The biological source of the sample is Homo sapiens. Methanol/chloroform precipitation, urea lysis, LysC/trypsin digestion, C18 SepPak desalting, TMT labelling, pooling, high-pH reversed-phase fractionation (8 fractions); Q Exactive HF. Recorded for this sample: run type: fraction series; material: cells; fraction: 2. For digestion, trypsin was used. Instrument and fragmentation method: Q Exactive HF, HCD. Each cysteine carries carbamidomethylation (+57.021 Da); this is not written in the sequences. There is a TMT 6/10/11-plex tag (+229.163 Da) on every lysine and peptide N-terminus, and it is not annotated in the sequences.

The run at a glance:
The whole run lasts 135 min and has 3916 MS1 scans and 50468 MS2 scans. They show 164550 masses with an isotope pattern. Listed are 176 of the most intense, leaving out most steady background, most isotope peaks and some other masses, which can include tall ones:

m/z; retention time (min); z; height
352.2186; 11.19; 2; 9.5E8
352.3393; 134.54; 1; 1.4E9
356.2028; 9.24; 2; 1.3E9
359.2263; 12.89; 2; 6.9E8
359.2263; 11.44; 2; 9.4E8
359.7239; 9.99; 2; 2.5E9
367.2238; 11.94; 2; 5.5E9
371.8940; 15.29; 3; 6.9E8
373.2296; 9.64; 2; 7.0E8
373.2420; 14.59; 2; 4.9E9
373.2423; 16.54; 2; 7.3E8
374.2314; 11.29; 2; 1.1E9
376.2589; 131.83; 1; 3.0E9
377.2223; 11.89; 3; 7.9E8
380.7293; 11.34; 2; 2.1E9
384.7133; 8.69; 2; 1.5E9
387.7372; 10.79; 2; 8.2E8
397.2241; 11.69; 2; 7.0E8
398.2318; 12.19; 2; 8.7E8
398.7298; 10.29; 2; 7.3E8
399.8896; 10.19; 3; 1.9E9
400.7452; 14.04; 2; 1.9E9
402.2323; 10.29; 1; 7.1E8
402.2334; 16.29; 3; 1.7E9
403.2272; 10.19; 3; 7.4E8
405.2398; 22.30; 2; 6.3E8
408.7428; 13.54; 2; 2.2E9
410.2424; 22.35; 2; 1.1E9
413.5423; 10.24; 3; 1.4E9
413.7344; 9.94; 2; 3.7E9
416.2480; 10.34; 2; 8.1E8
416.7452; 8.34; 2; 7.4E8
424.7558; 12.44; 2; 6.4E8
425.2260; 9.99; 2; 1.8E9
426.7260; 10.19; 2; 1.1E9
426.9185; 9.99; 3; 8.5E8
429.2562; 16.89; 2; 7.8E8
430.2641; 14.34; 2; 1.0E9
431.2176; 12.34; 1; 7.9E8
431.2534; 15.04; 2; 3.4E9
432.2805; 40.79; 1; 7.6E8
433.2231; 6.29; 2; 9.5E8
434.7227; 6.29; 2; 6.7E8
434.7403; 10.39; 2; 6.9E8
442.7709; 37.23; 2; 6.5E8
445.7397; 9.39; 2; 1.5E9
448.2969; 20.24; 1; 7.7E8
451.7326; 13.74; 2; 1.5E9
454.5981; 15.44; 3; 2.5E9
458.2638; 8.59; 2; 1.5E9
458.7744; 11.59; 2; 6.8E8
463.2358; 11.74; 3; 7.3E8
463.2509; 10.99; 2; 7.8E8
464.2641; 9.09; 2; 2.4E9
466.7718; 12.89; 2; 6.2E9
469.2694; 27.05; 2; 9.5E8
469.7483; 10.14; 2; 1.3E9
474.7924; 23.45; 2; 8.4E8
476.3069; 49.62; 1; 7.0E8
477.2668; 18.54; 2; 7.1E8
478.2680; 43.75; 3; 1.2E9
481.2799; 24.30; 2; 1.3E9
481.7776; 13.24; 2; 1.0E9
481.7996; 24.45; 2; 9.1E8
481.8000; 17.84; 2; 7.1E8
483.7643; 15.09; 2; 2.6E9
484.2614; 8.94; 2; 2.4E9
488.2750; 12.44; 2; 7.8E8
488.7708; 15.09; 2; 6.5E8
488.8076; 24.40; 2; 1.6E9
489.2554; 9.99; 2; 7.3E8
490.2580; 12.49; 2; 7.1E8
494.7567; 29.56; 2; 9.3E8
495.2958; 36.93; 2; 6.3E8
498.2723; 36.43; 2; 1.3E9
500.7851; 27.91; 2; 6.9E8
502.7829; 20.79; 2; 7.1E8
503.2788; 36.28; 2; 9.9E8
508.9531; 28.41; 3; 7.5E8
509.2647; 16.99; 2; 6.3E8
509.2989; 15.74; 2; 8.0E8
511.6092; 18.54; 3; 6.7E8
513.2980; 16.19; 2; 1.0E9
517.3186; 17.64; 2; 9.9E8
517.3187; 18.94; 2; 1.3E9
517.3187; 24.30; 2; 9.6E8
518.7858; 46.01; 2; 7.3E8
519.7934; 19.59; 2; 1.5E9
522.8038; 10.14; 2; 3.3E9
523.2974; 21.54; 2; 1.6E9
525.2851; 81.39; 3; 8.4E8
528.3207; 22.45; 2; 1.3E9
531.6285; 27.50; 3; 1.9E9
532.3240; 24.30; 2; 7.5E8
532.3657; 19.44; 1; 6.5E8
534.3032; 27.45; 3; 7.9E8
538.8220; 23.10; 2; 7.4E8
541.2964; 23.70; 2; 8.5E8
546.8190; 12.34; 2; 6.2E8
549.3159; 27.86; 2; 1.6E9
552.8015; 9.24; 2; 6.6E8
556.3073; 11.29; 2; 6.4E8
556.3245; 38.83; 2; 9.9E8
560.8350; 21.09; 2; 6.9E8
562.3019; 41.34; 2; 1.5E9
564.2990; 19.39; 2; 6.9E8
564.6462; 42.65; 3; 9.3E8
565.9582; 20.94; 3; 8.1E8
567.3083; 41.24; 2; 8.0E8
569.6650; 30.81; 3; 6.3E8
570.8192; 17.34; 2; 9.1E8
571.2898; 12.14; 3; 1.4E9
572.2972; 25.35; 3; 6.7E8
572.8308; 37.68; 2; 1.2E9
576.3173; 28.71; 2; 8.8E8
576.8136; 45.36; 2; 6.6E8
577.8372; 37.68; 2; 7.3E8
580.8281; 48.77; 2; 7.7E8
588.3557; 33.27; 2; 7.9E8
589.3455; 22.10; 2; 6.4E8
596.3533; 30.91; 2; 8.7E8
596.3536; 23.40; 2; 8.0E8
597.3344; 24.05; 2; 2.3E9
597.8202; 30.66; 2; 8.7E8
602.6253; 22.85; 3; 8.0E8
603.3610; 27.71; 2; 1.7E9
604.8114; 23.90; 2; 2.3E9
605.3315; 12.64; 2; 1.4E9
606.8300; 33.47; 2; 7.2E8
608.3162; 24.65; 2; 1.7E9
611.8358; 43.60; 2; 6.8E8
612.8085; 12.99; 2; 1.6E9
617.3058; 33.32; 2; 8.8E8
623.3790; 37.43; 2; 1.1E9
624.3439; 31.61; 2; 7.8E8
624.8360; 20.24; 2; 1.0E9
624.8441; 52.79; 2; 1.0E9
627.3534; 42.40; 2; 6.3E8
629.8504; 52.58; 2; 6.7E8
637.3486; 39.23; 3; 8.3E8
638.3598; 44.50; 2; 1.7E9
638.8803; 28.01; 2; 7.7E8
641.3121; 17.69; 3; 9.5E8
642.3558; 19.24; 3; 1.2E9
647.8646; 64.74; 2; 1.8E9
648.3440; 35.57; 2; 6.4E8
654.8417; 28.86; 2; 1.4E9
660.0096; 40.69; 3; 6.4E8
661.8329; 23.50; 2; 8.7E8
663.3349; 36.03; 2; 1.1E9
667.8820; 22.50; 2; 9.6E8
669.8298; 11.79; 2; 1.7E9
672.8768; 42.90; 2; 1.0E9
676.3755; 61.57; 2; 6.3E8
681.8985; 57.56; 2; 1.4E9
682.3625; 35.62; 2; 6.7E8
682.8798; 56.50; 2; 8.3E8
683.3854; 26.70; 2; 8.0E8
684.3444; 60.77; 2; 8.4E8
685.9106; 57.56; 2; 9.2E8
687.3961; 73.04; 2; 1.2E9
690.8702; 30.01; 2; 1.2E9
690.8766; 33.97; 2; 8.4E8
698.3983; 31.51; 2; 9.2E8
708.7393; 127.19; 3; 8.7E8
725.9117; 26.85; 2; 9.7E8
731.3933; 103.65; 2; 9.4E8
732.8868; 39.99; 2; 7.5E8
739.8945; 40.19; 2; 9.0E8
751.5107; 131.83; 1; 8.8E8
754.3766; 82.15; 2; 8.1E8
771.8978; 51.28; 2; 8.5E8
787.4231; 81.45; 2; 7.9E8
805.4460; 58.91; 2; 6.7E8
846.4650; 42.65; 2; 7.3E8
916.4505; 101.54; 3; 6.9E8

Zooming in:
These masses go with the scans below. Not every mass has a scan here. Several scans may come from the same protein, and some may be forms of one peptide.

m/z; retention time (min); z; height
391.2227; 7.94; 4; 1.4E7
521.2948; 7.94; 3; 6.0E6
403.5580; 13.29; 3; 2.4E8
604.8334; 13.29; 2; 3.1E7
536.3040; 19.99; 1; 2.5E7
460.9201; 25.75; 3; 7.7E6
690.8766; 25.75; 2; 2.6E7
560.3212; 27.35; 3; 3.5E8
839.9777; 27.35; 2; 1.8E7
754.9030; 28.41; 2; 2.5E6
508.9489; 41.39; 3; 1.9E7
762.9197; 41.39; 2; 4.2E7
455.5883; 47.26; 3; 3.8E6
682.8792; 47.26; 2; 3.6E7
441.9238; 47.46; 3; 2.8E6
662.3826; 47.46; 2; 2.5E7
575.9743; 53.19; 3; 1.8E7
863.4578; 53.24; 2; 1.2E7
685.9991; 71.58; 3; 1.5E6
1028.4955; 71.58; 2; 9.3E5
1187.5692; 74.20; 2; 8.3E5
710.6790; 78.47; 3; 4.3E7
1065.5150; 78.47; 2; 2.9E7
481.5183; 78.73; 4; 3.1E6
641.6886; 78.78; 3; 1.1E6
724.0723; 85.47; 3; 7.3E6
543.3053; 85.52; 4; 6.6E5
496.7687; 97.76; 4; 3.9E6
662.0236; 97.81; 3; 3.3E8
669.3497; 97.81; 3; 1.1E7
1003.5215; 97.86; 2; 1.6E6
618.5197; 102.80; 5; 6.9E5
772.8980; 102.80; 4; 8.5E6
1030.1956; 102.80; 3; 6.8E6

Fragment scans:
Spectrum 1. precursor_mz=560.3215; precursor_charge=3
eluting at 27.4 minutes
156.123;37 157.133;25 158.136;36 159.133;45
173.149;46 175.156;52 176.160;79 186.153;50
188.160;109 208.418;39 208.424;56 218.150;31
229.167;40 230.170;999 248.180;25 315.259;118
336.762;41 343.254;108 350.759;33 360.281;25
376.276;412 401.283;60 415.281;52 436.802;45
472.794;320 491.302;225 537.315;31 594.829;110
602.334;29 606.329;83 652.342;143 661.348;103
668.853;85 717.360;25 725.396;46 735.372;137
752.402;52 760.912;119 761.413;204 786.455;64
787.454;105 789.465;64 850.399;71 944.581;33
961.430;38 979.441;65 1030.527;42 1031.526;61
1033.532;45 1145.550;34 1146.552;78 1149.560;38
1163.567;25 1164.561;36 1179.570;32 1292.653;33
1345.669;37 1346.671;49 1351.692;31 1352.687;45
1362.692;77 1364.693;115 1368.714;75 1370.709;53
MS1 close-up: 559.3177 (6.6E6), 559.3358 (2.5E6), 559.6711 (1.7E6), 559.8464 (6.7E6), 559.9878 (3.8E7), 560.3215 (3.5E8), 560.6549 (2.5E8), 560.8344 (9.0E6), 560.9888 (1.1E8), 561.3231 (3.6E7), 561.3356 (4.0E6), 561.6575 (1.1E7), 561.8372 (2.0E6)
Labelled peaks: 376.28 y1, 491.30 y2, 606.33 y3, 735.37 y4, 850.40 y5, 979.44 y6, 668.85 y7++, 343.25 b1, 350.76 b2++, 415.28 b3++, 944.58 b4, 472.79 b4++, 537.32 b5++, 594.83 b6++, 652.34 b7++, 717.36 y4-H2O, 961.43 y6-H2O, 315.26 a1, 602.33 internal KED, 230.17 tag ion
Candidate peptides:
#1 IKEDEDDK | 99%
Protein: Endoplasmin (HSP90B1, P14625) (or a close relative)

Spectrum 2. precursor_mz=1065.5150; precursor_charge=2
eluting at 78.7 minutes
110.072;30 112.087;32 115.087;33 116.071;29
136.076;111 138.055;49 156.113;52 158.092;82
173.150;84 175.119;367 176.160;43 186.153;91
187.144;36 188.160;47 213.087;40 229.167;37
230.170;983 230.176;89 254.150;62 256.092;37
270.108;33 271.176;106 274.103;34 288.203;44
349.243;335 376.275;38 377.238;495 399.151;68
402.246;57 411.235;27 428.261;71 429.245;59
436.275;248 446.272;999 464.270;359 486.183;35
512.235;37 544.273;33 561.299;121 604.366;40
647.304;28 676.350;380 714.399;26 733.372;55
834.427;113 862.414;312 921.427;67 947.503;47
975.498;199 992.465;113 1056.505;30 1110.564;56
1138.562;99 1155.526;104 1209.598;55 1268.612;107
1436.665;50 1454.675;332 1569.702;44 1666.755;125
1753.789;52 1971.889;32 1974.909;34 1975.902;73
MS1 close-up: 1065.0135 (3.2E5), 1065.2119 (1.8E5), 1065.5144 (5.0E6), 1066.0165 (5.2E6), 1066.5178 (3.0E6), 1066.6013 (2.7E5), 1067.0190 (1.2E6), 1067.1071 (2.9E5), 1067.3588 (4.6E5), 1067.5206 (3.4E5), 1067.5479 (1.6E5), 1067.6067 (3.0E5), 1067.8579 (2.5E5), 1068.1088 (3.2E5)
Labelled peaks: 175.12 y1, 288.20 y2, 446.27 y4, 561.30 y5, 921.43 y9, 992.47 y10, 1155.53 y11, 1268.61 y12, 1454.68 y14, 1666.76 y16, 1753.79 y17, 377.24 b1, 464.27 b2, 676.35 b4, 733.37 b5, 862.41 b6, 975.50 b7, 1138.56 b8, 1209.60 b9, 158.09 y1-NH3, 271.18 y2-NH3, 428.26 y4-H2O, 429.25 y4-NH3, 544.27 y5-NH3, 1436.67 y14-H2O, 349.24 a1, 436.28 a2, 947.50 a7, 1110.56 a8, 1056.51 precursor-H2O++, 213.09 internal PD, 256.09 internal GSE-H2O, 270.11 internal PDG, 274.10 internal GSE, 399.15 internal PDGE, 512.24 internal PDGEL, 112.09 immonium R-NH3, 136.08 immonium Y, 230.17 tag ion
Candidate peptides:
#1 FSPDGELYASGSEDGTLR | 99%
Protein: Serine-threonine kinase receptor-associated protein (STRAP, Q9Y3F4)

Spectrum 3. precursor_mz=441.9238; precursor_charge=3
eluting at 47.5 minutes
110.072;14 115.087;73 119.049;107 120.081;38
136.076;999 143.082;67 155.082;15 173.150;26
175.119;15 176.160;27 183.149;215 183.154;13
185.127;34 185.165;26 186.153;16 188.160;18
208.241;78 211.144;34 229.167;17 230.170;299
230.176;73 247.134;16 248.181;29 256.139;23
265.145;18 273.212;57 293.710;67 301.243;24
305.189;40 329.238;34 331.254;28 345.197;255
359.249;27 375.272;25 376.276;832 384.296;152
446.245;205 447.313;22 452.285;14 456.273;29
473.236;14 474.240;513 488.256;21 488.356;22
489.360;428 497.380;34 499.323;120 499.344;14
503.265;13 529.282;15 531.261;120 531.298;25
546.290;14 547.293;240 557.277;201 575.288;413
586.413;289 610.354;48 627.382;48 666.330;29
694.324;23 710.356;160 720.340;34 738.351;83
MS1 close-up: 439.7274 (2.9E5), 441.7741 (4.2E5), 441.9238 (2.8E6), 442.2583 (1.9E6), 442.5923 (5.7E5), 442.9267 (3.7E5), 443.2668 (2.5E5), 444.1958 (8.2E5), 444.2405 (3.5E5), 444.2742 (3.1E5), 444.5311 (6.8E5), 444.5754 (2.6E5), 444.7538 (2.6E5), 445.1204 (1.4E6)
Labelled peaks: 376.28 y1, 489.36 y2, 586.41 y3, 293.71 y3++, 345.20 b1, 474.24 b2, 575.29 b3, 738.35 b4, 359.25 y1-NH3, 557.28 b3-H2O, 720.34 b4-H2O, 446.25 a2, 547.29 a3, 710.36 a4, 183.15 internal PI-CO, 211.14 internal PI, 136.08 immonium Y, 230.17 tag ion
Candidate peptides:
#1 DETYPIK | 99%
Protein: Polypeptide N-acetylgalactosaminyltransferase 6 (GALNT6, Q8NCL4) (or a close relative)

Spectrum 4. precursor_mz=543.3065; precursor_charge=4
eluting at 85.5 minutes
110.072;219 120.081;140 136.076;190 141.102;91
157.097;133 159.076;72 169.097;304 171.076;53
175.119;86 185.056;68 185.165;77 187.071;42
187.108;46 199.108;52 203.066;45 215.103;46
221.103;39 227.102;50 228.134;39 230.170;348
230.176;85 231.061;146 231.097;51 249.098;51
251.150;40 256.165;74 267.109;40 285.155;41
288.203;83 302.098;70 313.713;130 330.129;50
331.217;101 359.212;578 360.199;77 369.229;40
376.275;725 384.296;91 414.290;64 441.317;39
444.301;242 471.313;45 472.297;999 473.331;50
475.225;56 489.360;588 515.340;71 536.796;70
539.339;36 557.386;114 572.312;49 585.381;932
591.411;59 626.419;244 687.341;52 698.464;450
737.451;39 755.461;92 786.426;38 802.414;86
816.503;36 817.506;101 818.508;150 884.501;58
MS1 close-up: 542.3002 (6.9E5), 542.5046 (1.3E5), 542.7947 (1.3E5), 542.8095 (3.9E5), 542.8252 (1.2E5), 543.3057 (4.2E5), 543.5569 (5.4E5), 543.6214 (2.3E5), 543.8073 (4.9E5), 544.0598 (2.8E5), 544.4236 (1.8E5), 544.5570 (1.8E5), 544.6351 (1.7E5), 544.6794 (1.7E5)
Labelled peaks: 376.28 y1, 489.36 y2, 626.42 y3, 313.71 y3++, 755.46 y4, 884.50 y5, 536.80 y7++, 572.31 y8++, 687.34 y10++, 359.21 b1, 472.30 b2, 585.38 b3, 698.46 b4, 737.45 y4-H2O, 369.23 y4-H2O++, 331.22 a1, 444.30 a2, 557.39 a3, 159.08 internal AS, 187.07 internal DA, 187.11 internal VD-CO, 203.07 internal DD-CO, 215.10 internal VD, 231.06 internal DD, 231.10 internal TE, 249.10 internal EH-H2O, 251.15 internal HL, 267.11 internal EH, 302.10 internal DDA, 330.13 internal VDD, 110.07 immonium H, 230.17 tag ion
Candidate peptides:
#1 EIILVDDASTEEHLK | 99%
Protein: Polypeptide N-acetylgalactosaminyltransferase 6 (GALNT6, Q8NCL4)

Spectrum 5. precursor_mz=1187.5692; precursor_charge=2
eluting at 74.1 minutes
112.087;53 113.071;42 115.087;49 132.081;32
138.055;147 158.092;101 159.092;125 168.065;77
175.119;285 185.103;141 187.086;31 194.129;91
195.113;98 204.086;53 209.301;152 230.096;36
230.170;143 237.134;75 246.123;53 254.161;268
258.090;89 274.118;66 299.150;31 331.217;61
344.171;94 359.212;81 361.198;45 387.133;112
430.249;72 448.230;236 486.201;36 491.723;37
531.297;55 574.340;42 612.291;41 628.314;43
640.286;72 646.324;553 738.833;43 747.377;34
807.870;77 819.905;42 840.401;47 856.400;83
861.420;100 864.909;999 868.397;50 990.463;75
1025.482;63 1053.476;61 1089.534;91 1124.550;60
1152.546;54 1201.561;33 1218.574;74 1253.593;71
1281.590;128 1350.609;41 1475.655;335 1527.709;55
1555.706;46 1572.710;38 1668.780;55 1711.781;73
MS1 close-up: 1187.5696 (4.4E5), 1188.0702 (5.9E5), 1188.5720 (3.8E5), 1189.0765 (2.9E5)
Labelled peaks: 175.12 y1, 361.20 y2, 448.23 y3, 747.38 y6, 861.42 y7, 990.46 y8, 1089.53 y9, 1218.57 y10, 1475.66 y12, 864.91 y14++, 359.21 b1, 430.25 b2, 531.30 b3, 646.32 b4, 158.09 y1-NH3, 344.17 y2-NH3, 807.87 y13-NH3++, 1711.78 y14-NH3, 856.40 y14-NH3++, 628.31 b4-H2O, 331.22 a1, 230.10 internal PC-CO, 246.12 internal SW-CO, 254.16 internal PR, 258.09 internal PC, 274.12 internal SW, 387.13 internal PCE, 486.20 internal PCEV, 640.29 internal PRPCE, 112.09 immonium R-NH3, 159.09 immonium W, 230.17 tag ion
Candidate peptides:
#1 EATDPRPCEVENAVESWR | 99%
Protein: F-actin-capping protein subunit alpha-2 (CAPZA2, P47755)

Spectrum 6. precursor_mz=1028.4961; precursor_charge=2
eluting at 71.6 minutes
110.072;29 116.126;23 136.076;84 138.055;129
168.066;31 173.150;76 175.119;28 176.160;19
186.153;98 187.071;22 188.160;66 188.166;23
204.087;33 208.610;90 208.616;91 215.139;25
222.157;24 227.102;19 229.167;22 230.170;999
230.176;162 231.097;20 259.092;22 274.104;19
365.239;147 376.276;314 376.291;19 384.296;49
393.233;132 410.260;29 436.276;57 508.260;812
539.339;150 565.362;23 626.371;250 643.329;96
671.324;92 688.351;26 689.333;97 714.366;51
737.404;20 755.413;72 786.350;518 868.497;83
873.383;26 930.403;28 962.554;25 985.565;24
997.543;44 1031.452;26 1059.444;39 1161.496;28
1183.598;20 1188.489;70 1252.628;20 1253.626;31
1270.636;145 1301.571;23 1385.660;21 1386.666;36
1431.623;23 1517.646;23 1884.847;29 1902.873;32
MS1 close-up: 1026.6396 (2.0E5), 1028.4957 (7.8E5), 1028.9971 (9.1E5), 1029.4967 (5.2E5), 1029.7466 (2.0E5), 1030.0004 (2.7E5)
Labelled peaks: 376.28 y1, 539.34 y2, 626.37 y3, 755.41 y4, 868.50 y5, 997.54 y6, 1183.60 y8, 1270.64 y9, 1385.66 y10, 393.23 b1, 508.26 b2, 671.32 b3, 786.35 b4, 873.38 b5, 930.40 b6, 1059.44 b7, 1188.49 b8, 1301.57 b9, 1517.65 b11, 737.40 y4-H2O, 1252.63 y9-H2O, 365.24 a1, 643.33 a3, 1031.45 a7, 187.07 internal GE, 231.10 internal EE-CO, 259.09 internal EE, 274.10 internal SGE, 136.08 immonium Y, 230.17 tag ion
Candidate peptides:
#1 YDYN[+0.9840]SGEELESYK | 99%
Protein: Serine-threonine kinase receptor-associated protein (STRAP, Q9Y3F4)

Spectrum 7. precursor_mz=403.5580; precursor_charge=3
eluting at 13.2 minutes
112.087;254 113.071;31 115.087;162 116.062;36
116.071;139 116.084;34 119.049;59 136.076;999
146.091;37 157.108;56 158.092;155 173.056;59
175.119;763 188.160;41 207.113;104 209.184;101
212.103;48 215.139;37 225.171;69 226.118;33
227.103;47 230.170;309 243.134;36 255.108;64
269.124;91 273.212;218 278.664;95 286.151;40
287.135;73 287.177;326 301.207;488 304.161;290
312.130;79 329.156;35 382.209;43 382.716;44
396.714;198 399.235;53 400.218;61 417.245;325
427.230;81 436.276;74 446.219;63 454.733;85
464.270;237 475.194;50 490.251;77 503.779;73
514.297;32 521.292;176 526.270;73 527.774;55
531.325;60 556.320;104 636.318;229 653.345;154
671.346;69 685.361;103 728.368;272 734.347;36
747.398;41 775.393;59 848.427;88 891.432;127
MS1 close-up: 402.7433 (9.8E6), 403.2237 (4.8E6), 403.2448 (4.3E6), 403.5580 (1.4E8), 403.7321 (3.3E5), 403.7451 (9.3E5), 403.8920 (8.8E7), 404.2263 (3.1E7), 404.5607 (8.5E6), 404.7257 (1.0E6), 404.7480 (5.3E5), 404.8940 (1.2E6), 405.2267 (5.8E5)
Labelled peaks: 175.12 y1, 304.16 y2, 417.25 y3, 287.18 y4++, 454.73 y7++, 301.21 b1, 464.27 b2, 521.29 b3, 636.32 b4, 396.71 b5++, 157.11 y1-H2O, 158.09 y1-NH3, 286.15 y2-H2O, 287.14 y2-NH3, 399.24 y3-H2O, 400.22 y3-NH3, 556.32 y4-NH3, 278.66 y4-NH3++, 671.35 y5-NH3, 728.37 y6-NH3, 891.43 y7-NH3, 446.22 y7-NH3++, 775.39 b5-NH3, 273.21 a1, 436.28 a2, 173.06 internal GD, 215.14 internal IE-CO, 243.13 internal IE, 329.16 internal GDR, 112.09 immonium R-NH3, 136.08 immonium Y, 230.17 tag ion
Candidate peptides:
#1 AYGDRIER | 99%
Protein: Endoplasmin (HSP90B1, P14625)

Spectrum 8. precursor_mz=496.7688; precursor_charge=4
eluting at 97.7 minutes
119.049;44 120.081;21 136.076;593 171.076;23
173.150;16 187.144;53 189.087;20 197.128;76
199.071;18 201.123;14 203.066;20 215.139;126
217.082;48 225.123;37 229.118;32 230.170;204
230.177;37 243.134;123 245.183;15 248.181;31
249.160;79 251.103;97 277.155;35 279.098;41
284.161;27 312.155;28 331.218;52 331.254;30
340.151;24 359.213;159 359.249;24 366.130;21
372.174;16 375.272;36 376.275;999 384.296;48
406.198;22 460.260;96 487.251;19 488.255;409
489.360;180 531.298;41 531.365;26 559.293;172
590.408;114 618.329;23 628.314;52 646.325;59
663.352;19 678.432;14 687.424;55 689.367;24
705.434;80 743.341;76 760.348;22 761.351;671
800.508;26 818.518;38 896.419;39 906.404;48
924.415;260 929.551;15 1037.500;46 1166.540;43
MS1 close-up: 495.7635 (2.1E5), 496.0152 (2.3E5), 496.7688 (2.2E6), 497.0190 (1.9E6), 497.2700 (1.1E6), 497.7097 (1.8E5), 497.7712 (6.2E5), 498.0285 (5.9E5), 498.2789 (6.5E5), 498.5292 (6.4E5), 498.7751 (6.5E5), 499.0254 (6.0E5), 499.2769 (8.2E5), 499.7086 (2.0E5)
Labelled peaks: 376.28 y1, 489.36 y2, 245.18 y2++, 590.41 y3, 705.43 y4, 818.52 y5, 359.21 b1, 488.26 b2, 559.29 b3, 646.33 b4, 761.35 b5, 924.42 b6, 1037.50 b7, 1166.54 b8, 359.25 y1-NH3, 687.42 y4-H2O, 800.51 y5-H2O, 929.55 y6-H2O, 628.31 b4-H2O, 743.34 b5-H2O, 906.40 b6-H2O, 331.22 a1, 460.26 a2, 531.30 a3, 618.33 a4, 896.42 a6, 187.14 internal TI-CO, 189.09 internal DT-CO, 197.13 internal TI-H2O, 199.07 internal DT-H2O, 201.12 internal LD-CO, 203.07 internal SD, 215.14 internal TI, 217.08 internal DT, 225.12 internal LE-H2O, 229.12 internal LD, 243.13 internal LE, 249.16 internal YL-CO, 251.10 internal DY-CO, 277.16 internal YL, 279.10 internal DY, 366.13 internal SDY, 406.20 internal YLE, 136.08 immonium Y, 230.17 tag ion
Candidate peptides:
#1 EEASDYLELDTIK | 99%
Protein: Endoplasmin (HSP90B1, P14625)

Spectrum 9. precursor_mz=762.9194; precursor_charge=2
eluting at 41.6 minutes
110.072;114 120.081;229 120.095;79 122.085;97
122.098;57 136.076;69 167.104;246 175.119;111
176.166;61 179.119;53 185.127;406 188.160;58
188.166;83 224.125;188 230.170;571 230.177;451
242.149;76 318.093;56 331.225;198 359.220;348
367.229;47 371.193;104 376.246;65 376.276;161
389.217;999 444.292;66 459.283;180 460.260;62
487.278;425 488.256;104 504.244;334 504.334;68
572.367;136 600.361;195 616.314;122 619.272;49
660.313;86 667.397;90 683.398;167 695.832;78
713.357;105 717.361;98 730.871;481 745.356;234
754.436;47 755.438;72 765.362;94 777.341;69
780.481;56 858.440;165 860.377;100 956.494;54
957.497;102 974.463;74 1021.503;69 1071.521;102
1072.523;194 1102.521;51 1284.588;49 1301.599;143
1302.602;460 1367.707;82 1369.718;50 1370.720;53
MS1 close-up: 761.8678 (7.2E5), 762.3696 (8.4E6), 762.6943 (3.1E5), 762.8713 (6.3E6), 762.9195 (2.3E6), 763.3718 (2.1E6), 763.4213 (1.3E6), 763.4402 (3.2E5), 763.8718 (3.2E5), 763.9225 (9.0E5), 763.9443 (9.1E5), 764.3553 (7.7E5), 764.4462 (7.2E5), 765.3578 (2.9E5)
Labelled peaks: 376.28 y1, 504.33 y2, 667.40 y3, 780.48 y4, 488.26 b2, 616.31 b3, 745.36 b4, 858.44 b5, 1021.50 b6, 460.26 a2, 717.36 a4, 136.08 immonium Y, 230.17 tag ion
Candidate peptides:
#1 EEQELYQK | 90%
Protein: Unconventional myosin-VI (MYO6, Q9UM54)

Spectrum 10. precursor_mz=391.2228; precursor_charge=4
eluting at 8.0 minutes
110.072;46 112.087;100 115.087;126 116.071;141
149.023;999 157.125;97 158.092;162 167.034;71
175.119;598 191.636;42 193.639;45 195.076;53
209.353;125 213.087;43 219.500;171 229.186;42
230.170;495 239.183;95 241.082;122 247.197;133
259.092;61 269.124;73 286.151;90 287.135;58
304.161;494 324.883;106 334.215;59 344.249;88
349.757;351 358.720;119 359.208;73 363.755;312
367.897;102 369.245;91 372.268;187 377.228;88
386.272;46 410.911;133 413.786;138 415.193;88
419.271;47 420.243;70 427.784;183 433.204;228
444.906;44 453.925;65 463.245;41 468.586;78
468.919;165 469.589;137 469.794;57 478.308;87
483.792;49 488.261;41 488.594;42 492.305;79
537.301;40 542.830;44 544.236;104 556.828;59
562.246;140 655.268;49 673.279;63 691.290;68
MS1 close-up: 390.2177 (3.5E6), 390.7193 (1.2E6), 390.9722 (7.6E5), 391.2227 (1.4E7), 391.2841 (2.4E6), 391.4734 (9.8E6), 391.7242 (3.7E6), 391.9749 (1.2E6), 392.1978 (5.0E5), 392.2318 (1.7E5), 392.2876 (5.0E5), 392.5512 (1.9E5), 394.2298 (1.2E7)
Labelled peaks: 175.12 y1, 304.16 y2, 433.20 y3, 562.25 y4, 691.29 y5, 386.27 b1, 193.64 b1++, 372.27 b2++, 334.22 b4+++, 377.23 b5+++, 420.24 b6+++, 158.09 y1-NH3, 286.15 y2-H2O, 287.14 y2-NH3, 415.19 y3-H2O, 544.24 y4-H2O, 673.28 y5-H2O, 363.76 b2-NH3++, 427.78 b3-NH3++, 492.31 b4-NH3++, 556.83 b5-NH3++, 112.09 immonium R-NH3, 230.17 tag ion
Candidate peptides:
#1 RKQEEEER | 99%
Protein: Unconventional myosin-VI (MYO6, Q9UM54)

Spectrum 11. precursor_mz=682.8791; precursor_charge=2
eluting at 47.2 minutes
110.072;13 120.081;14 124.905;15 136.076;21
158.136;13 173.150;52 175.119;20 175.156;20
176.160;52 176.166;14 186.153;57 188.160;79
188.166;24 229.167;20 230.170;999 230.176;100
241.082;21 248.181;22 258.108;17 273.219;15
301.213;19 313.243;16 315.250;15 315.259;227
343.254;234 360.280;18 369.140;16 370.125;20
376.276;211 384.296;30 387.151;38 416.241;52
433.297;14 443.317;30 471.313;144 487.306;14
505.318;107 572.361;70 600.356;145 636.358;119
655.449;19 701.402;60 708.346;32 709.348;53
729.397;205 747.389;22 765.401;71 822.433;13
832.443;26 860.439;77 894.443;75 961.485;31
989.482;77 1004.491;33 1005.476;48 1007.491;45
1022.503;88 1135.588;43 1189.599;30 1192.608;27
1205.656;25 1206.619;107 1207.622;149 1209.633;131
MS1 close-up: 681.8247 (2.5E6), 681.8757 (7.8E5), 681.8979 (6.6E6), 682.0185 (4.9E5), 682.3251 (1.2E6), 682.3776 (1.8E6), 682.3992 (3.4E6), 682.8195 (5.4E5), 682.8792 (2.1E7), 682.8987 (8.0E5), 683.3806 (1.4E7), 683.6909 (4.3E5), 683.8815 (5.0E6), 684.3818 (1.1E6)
Labelled peaks: 376.28 y1, 505.32 y2, 636.36 y3, 765.40 y4, 894.44 y5, 1022.50 y6, 343.25 b1, 471.31 b2, 600.36 b3, 729.40 b4, 860.44 b5, 989.48 b6, 487.31 y2-H2O, 747.39 y4-H2O, 1004.49 y6-H2O, 1005.48 y6-NH3, 315.26 a1, 443.32 a2, 572.36 a3, 701.40 a4, 832.44 a5, 961.49 a6, 258.11 internal QE, 369.14 internal QEE-H2O, 387.15 internal QEE, 230.17 tag ion
Candidate peptides:
#1 IQEEMEK | 99%
Protein: Unconventional myosin-VI (MYO6, Q9UM54)

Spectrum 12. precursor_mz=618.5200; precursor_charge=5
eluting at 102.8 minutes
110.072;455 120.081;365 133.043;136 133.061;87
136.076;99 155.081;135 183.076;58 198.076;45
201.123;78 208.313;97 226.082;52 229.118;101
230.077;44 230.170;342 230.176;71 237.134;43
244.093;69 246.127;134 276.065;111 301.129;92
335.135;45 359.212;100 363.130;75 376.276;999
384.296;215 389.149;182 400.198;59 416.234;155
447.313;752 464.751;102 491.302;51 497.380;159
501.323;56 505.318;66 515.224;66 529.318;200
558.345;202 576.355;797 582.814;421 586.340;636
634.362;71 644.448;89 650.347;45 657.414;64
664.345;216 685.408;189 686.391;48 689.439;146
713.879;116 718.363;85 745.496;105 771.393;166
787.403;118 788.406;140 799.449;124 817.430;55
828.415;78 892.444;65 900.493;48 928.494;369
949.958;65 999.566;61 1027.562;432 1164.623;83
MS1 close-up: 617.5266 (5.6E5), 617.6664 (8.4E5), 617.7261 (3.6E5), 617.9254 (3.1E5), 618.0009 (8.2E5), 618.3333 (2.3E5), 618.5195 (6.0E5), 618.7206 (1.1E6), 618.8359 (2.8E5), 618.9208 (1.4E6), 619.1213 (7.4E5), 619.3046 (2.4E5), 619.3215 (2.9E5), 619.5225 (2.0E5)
Labelled peaks: 376.28 y1, 447.31 y2, 576.36 y3, 689.44 y4, 359.21 b1, 416.23 b2, 529.32 b3, 586.34 b4, 685.41 b5, 799.45 b6, 928.49 b7, 1027.56 b8, 1164.62 b9, 582.81 b9++, 664.35 b10++, 713.88 b11++, 771.39 b12++, 828.42 b13++, 892.44 b14++, 949.96 b15++, 558.35 y3-H2O, 501.32 a3, 657.41 a5, 900.49 a7, 999.57 a8, 201.12 internal EV-CO, 226.08 internal NE-H2O, 229.12 internal EV, 230.08 internal DN, 237.13 internal VH, 244.09 internal NE, 276.07 internal DC, 301.13 internal HY, 389.15 internal DCI, 400.20 internal VHY, 515.22 internal HYVD, 110.07 immonium H, 133.04 immonium C(cam), 136.08 immonium Y, 230.17 tag ion
Candidate peptides:
#1 EGLGVNEVHYVDNQDCIDLIEAK | 99%
Protein: Unconventional myosin-VI (MYO6, Q9UM54)

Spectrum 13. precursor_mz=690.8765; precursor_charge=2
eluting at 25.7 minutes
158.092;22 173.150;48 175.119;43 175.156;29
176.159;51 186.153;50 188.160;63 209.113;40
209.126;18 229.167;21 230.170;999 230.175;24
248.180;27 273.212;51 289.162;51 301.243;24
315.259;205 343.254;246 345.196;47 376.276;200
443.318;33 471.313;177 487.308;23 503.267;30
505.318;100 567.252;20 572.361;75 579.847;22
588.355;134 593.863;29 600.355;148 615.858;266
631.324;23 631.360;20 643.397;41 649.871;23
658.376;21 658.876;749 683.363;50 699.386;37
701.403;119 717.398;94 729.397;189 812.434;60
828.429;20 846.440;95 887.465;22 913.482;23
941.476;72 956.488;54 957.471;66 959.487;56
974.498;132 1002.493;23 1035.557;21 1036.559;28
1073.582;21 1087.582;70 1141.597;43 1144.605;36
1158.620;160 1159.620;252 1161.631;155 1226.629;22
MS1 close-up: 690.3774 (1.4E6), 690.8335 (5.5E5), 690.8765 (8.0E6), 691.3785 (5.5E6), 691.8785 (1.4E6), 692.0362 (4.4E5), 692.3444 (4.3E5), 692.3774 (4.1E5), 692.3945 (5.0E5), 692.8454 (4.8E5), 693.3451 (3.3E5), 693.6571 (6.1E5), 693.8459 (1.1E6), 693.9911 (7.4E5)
Relative to scan 11, this peptide measures about 15.99 Da heavier. The peaks in common include scan 11's b1, b2, b3, b4, y1 and y2.
Labelled peaks: 376.28 y1, 505.32 y2, 343.25 b1, 471.31 b2, 600.36 b3, 729.40 b4, 487.31 y2-H2O, 588.36 y3-CH4SO, 717.40 y4-CH4SO, 846.44 y5-CH4SO, 974.50 y6-CH4SO, 812.43 b5-CH4SO, 941.48 b6-CH4SO, 315.26 a1, 443.32 a2, 572.36 a3, 701.40 a4, 658.88 precursor-CH4SO++, 230.17 tag ion
Candidate peptides:
#1 IQEEM[+15.9949]EK | 98%
Protein: Unconventional myosin-VI (MYO6, Q9UM54)
Probably co-isolated: GESPVDYDGGR [z=2] - 175.12 y1, 289.16 y3, 503.27 b3, 567.25 y5, 699.39 b5

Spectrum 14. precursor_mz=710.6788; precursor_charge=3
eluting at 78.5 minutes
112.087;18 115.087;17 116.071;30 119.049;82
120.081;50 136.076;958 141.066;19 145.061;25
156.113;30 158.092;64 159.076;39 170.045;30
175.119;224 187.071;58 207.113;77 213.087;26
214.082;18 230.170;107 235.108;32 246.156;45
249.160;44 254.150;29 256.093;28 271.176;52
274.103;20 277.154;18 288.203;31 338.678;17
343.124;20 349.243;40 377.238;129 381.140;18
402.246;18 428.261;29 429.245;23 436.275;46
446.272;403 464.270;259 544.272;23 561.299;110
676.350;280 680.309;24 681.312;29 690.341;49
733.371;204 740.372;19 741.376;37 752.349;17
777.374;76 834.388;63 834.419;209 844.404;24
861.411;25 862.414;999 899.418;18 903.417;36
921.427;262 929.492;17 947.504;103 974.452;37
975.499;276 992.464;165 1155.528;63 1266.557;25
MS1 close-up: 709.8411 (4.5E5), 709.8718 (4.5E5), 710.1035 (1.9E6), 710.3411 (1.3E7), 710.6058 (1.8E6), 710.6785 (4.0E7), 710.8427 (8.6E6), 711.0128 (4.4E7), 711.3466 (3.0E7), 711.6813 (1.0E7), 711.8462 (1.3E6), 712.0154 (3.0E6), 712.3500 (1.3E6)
Same neutral mass as scan 2, at another charge and at about the same time. Recurring here: that scan's b7, y1, y2, y4, y5, y9, y10 and y11.
Labelled peaks: 175.12 y1, 288.20 y2, 446.27 y4, 561.30 y5, 690.34 y6, 777.37 y7, 834.39 y8, 921.43 y9, 992.46 y10, 1155.53 y11, 377.24 b1, 464.27 b2, 676.35 b4, 733.37 b5, 862.41 b6, 975.50 b7, 158.09 y1-NH3, 271.18 y2-NH3, 428.26 y4-H2O, 429.25 y4-NH3, 544.27 y5-NH3, 903.42 y9-H2O, 974.45 y10-H2O, 844.40 b6-H2O, 349.24 a1, 436.28 a2, 834.42 a6, 947.50 a7, 141.07 internal AS-H2O, 145.06 internal SG, 159.08 internal AS, 187.07 internal GE, 207.11 internal YA-CO, 213.09 internal PD, 235.11 internal YA, 249.16 internal LY-CO, 256.09 internal GSE-H2O, 274.10 internal GSE, 277.15 internal LY, 112.09 immonium R-NH3, 120.08 immonium F, 136.08 immonium Y, 230.17 tag ion
Candidate peptides:
#1 FSPDGELYASGSEDGTLR | 99%
Protein: Serine-threonine kinase receptor-associated protein (STRAP, Q9Y3F4)

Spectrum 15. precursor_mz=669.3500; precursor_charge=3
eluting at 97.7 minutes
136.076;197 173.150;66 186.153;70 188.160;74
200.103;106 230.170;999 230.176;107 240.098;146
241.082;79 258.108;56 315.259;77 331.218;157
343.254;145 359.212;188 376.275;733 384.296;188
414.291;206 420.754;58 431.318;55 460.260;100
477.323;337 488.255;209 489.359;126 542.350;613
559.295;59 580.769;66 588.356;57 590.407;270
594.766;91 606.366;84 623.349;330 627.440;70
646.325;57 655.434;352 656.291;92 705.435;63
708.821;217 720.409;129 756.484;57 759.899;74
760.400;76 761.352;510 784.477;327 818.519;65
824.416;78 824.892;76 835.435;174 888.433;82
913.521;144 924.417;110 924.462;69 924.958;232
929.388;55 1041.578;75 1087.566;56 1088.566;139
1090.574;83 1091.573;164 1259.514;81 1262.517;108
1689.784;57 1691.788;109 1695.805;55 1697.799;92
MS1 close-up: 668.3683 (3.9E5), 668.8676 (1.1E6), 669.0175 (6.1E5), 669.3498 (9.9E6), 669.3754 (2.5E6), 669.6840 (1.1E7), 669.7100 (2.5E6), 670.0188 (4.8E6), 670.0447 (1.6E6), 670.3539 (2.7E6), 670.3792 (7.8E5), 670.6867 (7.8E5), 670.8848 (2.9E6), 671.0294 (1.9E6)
Relative to scan 8, this peptide measures about 21.98 Da heavier. Shared peaks include scan 8's b4, b5, b6, y1, y2, y3, y4 and y5.
Labelled peaks: 376.28 y1, 489.36 y2, 590.41 y3, 705.44 y4, 818.52 y5, 623.35 y8++, 759.90 y11++, 824.42 y12++, 359.21 b1, 488.26 b2, 559.30 b3, 646.33 b4, 761.35 b5, 924.42 b6, 331.22 a1, 460.26 a2, 136.08 immonium Y, 230.17 tag ion, 760.40 y11++ iso1
Candidate peptides:
#1 EEASDYLELDTIK + a sodium ion in place of a proton (+21.982 Da) (site open) | 90%
Protein: Endoplasmin (HSP90B1, P14625)

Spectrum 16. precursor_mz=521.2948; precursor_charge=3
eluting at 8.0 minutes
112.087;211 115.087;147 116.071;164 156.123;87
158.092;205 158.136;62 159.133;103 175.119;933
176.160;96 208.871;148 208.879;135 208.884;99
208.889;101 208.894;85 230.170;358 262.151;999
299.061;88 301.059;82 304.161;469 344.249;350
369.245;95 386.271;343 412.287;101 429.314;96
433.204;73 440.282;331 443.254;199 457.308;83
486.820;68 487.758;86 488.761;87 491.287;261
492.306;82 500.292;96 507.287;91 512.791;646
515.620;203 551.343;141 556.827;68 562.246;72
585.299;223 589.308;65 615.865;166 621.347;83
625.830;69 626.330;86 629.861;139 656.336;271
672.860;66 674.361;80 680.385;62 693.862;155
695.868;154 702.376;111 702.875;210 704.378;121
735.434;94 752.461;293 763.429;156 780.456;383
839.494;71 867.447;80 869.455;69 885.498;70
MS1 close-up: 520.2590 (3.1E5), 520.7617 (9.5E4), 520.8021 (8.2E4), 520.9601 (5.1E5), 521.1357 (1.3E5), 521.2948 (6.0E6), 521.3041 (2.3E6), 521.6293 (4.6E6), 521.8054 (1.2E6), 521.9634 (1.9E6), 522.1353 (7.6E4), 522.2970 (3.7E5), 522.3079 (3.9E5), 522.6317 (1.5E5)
Same neutral mass as scan 10, at another charge and at about the same time. The peaks in common include that scan's b1, y1, y2, y3 and y4.
Labelled peaks: 175.12 y1, 304.16 y2, 433.20 y3, 562.25 y4, 386.27 b1, 629.86 b6++, 158.09 y1-NH3, 492.31 b4-NH3++, 556.83 b5-NH3++, 621.35 b6-NH3++, 515.62 precursor-NH3+++, 112.09 immonium R-NH3, 230.17 tag ion
Candidate peptides:
#1 RKQEEEER | 90%
#2 QKREEEER | 5%
More than one sequence is compatible with the scan.
Protein: Unconventional myosin-VI (MYO6, Q9UM54)

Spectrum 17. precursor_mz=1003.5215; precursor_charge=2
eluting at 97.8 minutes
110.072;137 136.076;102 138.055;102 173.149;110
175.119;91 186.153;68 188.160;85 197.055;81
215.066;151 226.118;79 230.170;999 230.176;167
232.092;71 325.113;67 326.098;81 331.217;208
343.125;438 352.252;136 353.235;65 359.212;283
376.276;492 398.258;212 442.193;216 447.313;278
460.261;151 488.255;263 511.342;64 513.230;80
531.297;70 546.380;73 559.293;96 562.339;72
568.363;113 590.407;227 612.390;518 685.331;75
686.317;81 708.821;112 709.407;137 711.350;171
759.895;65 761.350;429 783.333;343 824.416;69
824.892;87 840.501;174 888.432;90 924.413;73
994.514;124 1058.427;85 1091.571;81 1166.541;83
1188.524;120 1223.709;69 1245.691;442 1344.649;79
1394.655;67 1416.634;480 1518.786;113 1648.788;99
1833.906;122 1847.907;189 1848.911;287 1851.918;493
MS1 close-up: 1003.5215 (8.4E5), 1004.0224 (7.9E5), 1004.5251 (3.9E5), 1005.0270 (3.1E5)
The same neutral mass as scan 15, in a different charge state and at about the same time. A modification may sit on another residue here, which would move the fragments between the two sites. The peaks in common include scan 15's b2, b3, b5, b6, y1, y3, y11++ and y12++.
Labelled peaks: 376.28 y1, 590.41 y3, 840.50 y5, 1245.69 y8, 1518.79 y11, 759.90 y11++, 824.42 y12++, 359.21 b1, 488.26 b2, 559.29 b3, 761.35 b5, 924.41 b6, 1166.54 b8, 1416.63 b10, 709.41 y4-H2O, 331.22 a1, 460.26 a2, 531.30 a3, 994.51 precursor-H2O++, 136.08 immonium Y, 230.17 tag ion
Candidate peptides:
#1 EEASDYLELDTIK plus a sodium ion in place of a proton (+21.982 Da), site not determined | 90%
Protein: Endoplasmin (HSP90B1, P14625)

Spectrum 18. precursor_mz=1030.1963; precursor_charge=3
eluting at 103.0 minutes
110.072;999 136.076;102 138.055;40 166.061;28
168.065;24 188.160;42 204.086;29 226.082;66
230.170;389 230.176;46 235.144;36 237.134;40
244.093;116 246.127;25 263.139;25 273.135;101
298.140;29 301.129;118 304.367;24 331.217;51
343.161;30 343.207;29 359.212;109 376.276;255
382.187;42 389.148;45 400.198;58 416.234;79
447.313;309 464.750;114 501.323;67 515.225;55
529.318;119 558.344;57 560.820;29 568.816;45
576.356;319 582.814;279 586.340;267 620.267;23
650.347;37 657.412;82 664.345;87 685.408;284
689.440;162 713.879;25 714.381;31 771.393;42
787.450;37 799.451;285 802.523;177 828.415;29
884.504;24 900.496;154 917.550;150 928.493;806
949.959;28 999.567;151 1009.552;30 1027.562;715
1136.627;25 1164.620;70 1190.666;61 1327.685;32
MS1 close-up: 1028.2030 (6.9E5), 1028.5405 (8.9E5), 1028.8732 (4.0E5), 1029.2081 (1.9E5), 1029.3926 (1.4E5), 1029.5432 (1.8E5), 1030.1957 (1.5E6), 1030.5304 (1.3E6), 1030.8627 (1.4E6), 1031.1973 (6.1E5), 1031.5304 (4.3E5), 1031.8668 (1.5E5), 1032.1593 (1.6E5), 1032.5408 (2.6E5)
Same neutral mass as scan 12, at another charge and at about the same time. The peaks in common include scan 12's b11++, b12++, b13++, b15++, y1, y2, y3 and y4.
Labelled peaks: 376.28 y1, 447.31 y2, 576.36 y3, 689.44 y4, 802.52 y5, 917.55 y6, 1190.67 y8, 359.21 b1, 416.23 b2, 529.32 b3, 586.34 b4, 685.41 b5, 799.45 b6, 928.49 b7, 1027.56 b8, 1164.62 b9, 582.81 b9++, 1327.69 b10, 664.35 b10++, 713.88 b11++, 771.39 b12++, 828.42 b13++, 949.96 b15++, 558.34 y3-H2O, 1009.55 b8-H2O, 331.22 a1, 501.32 a3, 657.41 a5, 900.50 a7, 999.57 a8, 1136.63 a9, 226.08 internal NE-H2O, 235.14 internal YV-CO, 237.13 internal VH, 244.09 internal NE, 263.14 internal YV, 273.14 internal HY-CO, 301.13 internal HY, 343.16 internal VNE, 389.15 internal DCI, 400.20 internal VHY, 515.23 internal HYVD, 110.07 immonium H, 136.08 immonium Y, 230.17 tag ion, 714.38 b11++ iso1
Candidate peptides:
#1 EGLGVNEVHYVDNQDCIDLIEAK | 99%
Protein: Unconventional myosin-VI (MYO6, Q9UM54)

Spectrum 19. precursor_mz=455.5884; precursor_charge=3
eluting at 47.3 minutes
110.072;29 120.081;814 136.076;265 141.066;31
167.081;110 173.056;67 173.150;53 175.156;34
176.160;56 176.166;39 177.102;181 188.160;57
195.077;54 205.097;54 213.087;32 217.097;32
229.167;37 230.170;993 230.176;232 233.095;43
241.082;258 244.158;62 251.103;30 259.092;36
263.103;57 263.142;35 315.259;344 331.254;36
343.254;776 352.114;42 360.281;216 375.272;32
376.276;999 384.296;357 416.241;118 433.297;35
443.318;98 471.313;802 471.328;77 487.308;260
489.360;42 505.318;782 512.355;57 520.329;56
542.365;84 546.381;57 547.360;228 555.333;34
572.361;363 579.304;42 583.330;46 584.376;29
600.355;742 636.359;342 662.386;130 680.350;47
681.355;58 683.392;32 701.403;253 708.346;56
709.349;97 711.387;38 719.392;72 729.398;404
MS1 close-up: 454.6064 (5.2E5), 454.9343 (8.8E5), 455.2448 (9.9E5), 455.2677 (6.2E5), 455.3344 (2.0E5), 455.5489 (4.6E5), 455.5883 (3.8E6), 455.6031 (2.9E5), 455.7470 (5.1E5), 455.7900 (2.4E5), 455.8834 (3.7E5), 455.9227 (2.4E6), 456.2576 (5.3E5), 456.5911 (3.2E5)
Same neutral mass as scan 11, in a different charge state and at about the same time. Recurring here: that scan's b1, b2, b3, b4, y1, y2 and y3.
Labelled peaks: 376.28 y1, 505.32 y2, 636.36 y3, 343.25 b1, 471.31 b2, 600.36 b3, 729.40 b4, 487.31 y2-H2O, 244.16 y2-H2O++, 583.33 b3-NH3, 711.39 b4-H2O, 315.26 a1, 443.32 a2, 572.36 a3, 701.40 a4, 241.08 internal EE-H2O, 259.09 internal EE, 230.17 tag ion
Candidate peptides:
#1 IQEEMEK | 98%
Protein: Unconventional myosin-VI (MYO6, Q9UM54)

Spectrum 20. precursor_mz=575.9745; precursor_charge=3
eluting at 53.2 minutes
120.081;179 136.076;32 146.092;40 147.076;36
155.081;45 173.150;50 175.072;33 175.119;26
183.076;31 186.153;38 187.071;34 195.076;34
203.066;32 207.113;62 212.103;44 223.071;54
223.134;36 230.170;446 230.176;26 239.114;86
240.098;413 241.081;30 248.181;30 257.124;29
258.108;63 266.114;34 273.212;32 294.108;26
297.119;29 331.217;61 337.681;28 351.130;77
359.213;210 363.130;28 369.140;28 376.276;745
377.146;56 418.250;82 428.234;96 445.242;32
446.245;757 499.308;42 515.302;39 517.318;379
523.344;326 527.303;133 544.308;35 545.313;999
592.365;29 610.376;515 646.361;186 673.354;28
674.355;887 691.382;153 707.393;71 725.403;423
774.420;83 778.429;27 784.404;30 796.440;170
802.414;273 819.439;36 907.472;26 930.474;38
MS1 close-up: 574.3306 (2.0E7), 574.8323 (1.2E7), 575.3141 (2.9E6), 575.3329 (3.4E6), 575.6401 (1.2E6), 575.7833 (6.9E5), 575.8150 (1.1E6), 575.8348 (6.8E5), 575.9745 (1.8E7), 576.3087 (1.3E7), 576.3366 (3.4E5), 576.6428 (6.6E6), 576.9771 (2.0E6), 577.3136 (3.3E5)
Labelled peaks: 376.28 y1, 523.34 y2, 610.38 y3, 725.40 y4, 796.44 y5, 359.21 b1, 446.25 b2, 545.31 b3, 674.36 b4, 802.41 b5, 930.47 b6, 592.37 y3-H2O, 707.39 y4-H2O, 778.43 y5-H2O, 907.47 y6-NH3, 428.23 b2-H2O, 527.30 b3-H2O, 784.40 b5-H2O, 331.22 a1, 418.25 a2, 517.32 a3, 646.36 a4, 774.42 a5, 175.07 internal DS-CO, 187.07 internal AD, 203.07 internal DS, 240.10 internal EQ-H2O, 257.12 internal QQ, 258.11 internal EQ, 120.08 immonium F, 230.17 tag ion
Candidate peptides:
#1 ESVEQQADSFK | 99%
Protein: Dynamin-like GTPase OPA1, mitochondrial (OPA1, O60313)

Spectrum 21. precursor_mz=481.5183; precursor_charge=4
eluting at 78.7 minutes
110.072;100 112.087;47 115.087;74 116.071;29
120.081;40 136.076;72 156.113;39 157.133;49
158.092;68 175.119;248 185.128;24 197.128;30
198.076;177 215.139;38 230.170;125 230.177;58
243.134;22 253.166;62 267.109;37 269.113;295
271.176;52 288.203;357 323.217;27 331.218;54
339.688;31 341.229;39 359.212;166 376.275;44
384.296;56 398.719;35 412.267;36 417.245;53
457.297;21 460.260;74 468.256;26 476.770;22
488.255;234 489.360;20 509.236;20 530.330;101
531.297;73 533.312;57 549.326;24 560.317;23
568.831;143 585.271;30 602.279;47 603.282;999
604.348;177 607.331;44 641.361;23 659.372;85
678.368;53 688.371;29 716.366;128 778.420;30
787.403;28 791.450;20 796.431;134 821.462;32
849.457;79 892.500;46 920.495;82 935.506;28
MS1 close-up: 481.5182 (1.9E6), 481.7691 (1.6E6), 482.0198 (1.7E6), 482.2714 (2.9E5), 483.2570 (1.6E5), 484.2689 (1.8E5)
Labelled peaks: 175.12 y1, 288.20 y2, 417.25 y3, 530.33 y4, 659.37 y5, 796.43 y6, 398.72 y6++, 476.77 y7++, 533.31 y8++, 568.83 y9++, 604.35 y10++, 359.21 b1, 488.26 b2, 603.28 b3, 716.37 b4, 787.40 b5, 158.09 y1-NH3, 271.18 y2-NH3, 641.36 y5-H2O, 778.42 y6-H2O, 935.51 y7-NH3, 468.26 y7-NH3++, 560.32 y9-NH3++, 585.27 b3-H2O, 331.22 a1, 460.26 a2, 688.37 a4, 157.13 internal LA-CO, 185.13 internal LA, 215.14 internal EI-CO, 243.13 internal EI, 267.11 internal HE, 341.23 internal ALR, 412.27 internal AALR, 509.24 internal HEIE, 110.07 immonium H, 112.09 immonium R-NH3, 230.17 tag ion
Candidate peptides:
#1 EEDLAALRHEIELR | 99%
Protein: Dynamin-like GTPase OPA1, mitochondrial (OPA1, O60313)

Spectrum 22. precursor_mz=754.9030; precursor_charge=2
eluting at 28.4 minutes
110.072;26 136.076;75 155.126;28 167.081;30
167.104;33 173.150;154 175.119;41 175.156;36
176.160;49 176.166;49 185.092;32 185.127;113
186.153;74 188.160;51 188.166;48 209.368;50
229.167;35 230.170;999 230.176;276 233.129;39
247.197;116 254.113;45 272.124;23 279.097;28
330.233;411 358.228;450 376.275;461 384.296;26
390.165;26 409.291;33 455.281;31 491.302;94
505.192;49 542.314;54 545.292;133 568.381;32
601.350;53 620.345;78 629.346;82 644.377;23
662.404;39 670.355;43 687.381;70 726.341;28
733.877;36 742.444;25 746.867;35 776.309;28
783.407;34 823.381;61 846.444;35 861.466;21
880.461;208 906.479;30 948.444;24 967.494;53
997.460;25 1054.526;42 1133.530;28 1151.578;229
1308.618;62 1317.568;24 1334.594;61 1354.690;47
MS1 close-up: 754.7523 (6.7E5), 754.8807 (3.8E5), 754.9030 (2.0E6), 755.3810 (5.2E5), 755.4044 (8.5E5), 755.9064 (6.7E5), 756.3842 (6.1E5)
Labelled peaks: 376.28 y1, 491.30 y2, 620.35 y3, 783.41 y4, 880.46 y5, 967.49 y6, 1054.53 y7, 1151.58 y8, 358.23 b1, 455.28 b2, 542.31 b3, 629.35 b4, 1133.53 b8, 330.23 a1, 601.35 a4, 167.08 internal PS-H2O, 185.09 internal PS, 254.11 internal PSS-H2O, 272.12 internal PSS, 390.17 internal PYE, 505.19 internal PYED, 136.08 immonium Y, 230.17 tag ion
Candidate peptides:
#1 QPSSPYEDK | 99%
Protein: Serine/arginine repetitive matrix protein 2 (SRRM2, Q9UQ35)

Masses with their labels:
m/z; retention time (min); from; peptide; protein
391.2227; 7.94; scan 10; RKQEEEER; MYO6
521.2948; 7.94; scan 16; RKQEEEER; MYO6
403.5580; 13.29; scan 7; AYGDRIER; HSP90B1
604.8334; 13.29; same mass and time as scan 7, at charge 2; AYGDRIER; HSP90B1
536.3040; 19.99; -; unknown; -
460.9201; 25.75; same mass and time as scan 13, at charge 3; IQEEM[+15.9949]EK; MYO6
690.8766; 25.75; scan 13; IQEEM[+15.9949]EK; MYO6
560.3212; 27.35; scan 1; IKEDEDDK; HSP90B1 (or a close relative)
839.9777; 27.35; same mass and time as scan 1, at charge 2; IKEDEDDK; HSP90B1 (or a close relative)
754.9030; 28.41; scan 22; QPSSPYEDK; SRRM2
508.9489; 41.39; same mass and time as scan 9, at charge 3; EEQELYQK; MYO6
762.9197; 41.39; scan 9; EEQELYQK; MYO6
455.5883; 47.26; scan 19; IQEEMEK; MYO6
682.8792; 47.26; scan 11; IQEEMEK; MYO6
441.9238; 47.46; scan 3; DETYPIK; GALNT6 (or a close relative)
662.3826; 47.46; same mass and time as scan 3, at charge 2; DETYPIK; GALNT6 (or a close relative)
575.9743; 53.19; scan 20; ESVEQQADSFK; OPA1
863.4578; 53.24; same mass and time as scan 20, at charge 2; ESVEQQADSFK; OPA1
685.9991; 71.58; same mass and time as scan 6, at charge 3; YDYN[+0.9840]SGEELESYK; STRAP
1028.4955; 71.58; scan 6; YDYN[+0.9840]SGEELESYK; STRAP
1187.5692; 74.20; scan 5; EATDPRPCEVENAVESWR; CAPZA2
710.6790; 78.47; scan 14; FSPDGELYASGSEDGTLR; STRAP
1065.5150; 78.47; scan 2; FSPDGELYASGSEDGTLR; STRAP
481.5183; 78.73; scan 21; EEDLAALRHEIELR; OPA1
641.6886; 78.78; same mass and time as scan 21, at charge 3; EEDLAALRHEIELR; OPA1
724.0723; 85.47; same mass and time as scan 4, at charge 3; EIILVDDASTEEHLK; GALNT6
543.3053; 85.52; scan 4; EIILVDDASTEEHLK; GALNT6
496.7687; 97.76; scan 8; EEASDYLELDTIK; HSP90B1
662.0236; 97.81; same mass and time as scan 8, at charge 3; EEASDYLELDTIK; HSP90B1
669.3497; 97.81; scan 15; EEASDYLELDTIK and a sodium ion in place of a proton (+21.982 Da), position not fixed by the fragments; HSP90B1
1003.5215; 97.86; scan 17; EEASDYLELDTIK and a sodium ion in place of a proton (+21.982 Da), position not fixed by the fragments; HSP90B1
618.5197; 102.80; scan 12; EGLGVNEVHYVDNQDCIDLIEAK; MYO6
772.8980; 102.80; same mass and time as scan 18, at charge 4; EGLGVNEVHYVDNQDCIDLIEAK; MYO6
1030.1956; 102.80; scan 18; EGLGVNEVHYVDNQDCIDLIEAK; MYO6

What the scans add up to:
- Scans 1, 7, 8, 15 and 17: 3 peptides of Endoplasmin (HSP90B1, P14625). These scans cover residues 253-265, 701-708 and 734-741 of its 803 residues. 1 of the peptides could also come from a close relative.
- Scans 2, 6 and 14: 2 peptides of Serine-threonine kinase receptor-associated protein (STRAP, Q9Y3F4). These scans cover residues 250-262 and 273-290 of its 350 residues.
- Scans 3 and 4: 2 peptides of Polypeptide N-acetylgalactosaminyltransferase 6 (GALNT6, Q8NCL4). These scans cover residues 211-225 and 344-350 of its 622 residues. 1 of the peptides could also come from a close relative.
- Scans 9, 10, 11, 12, 13, 16, 18 and 19: 4 peptides of Unconventional myosin-VI (MYO6, Q9UM54). These scans cover residues 491-521, 929-935 and 964-971 of its 1294 residues.
- Scans 20 and 21: 2 peptides of Dynamin-like GTPase OPA1, mitochondrial (OPA1, O60313). These scans cover residues 353-366 and 558-568 of its 960 residues.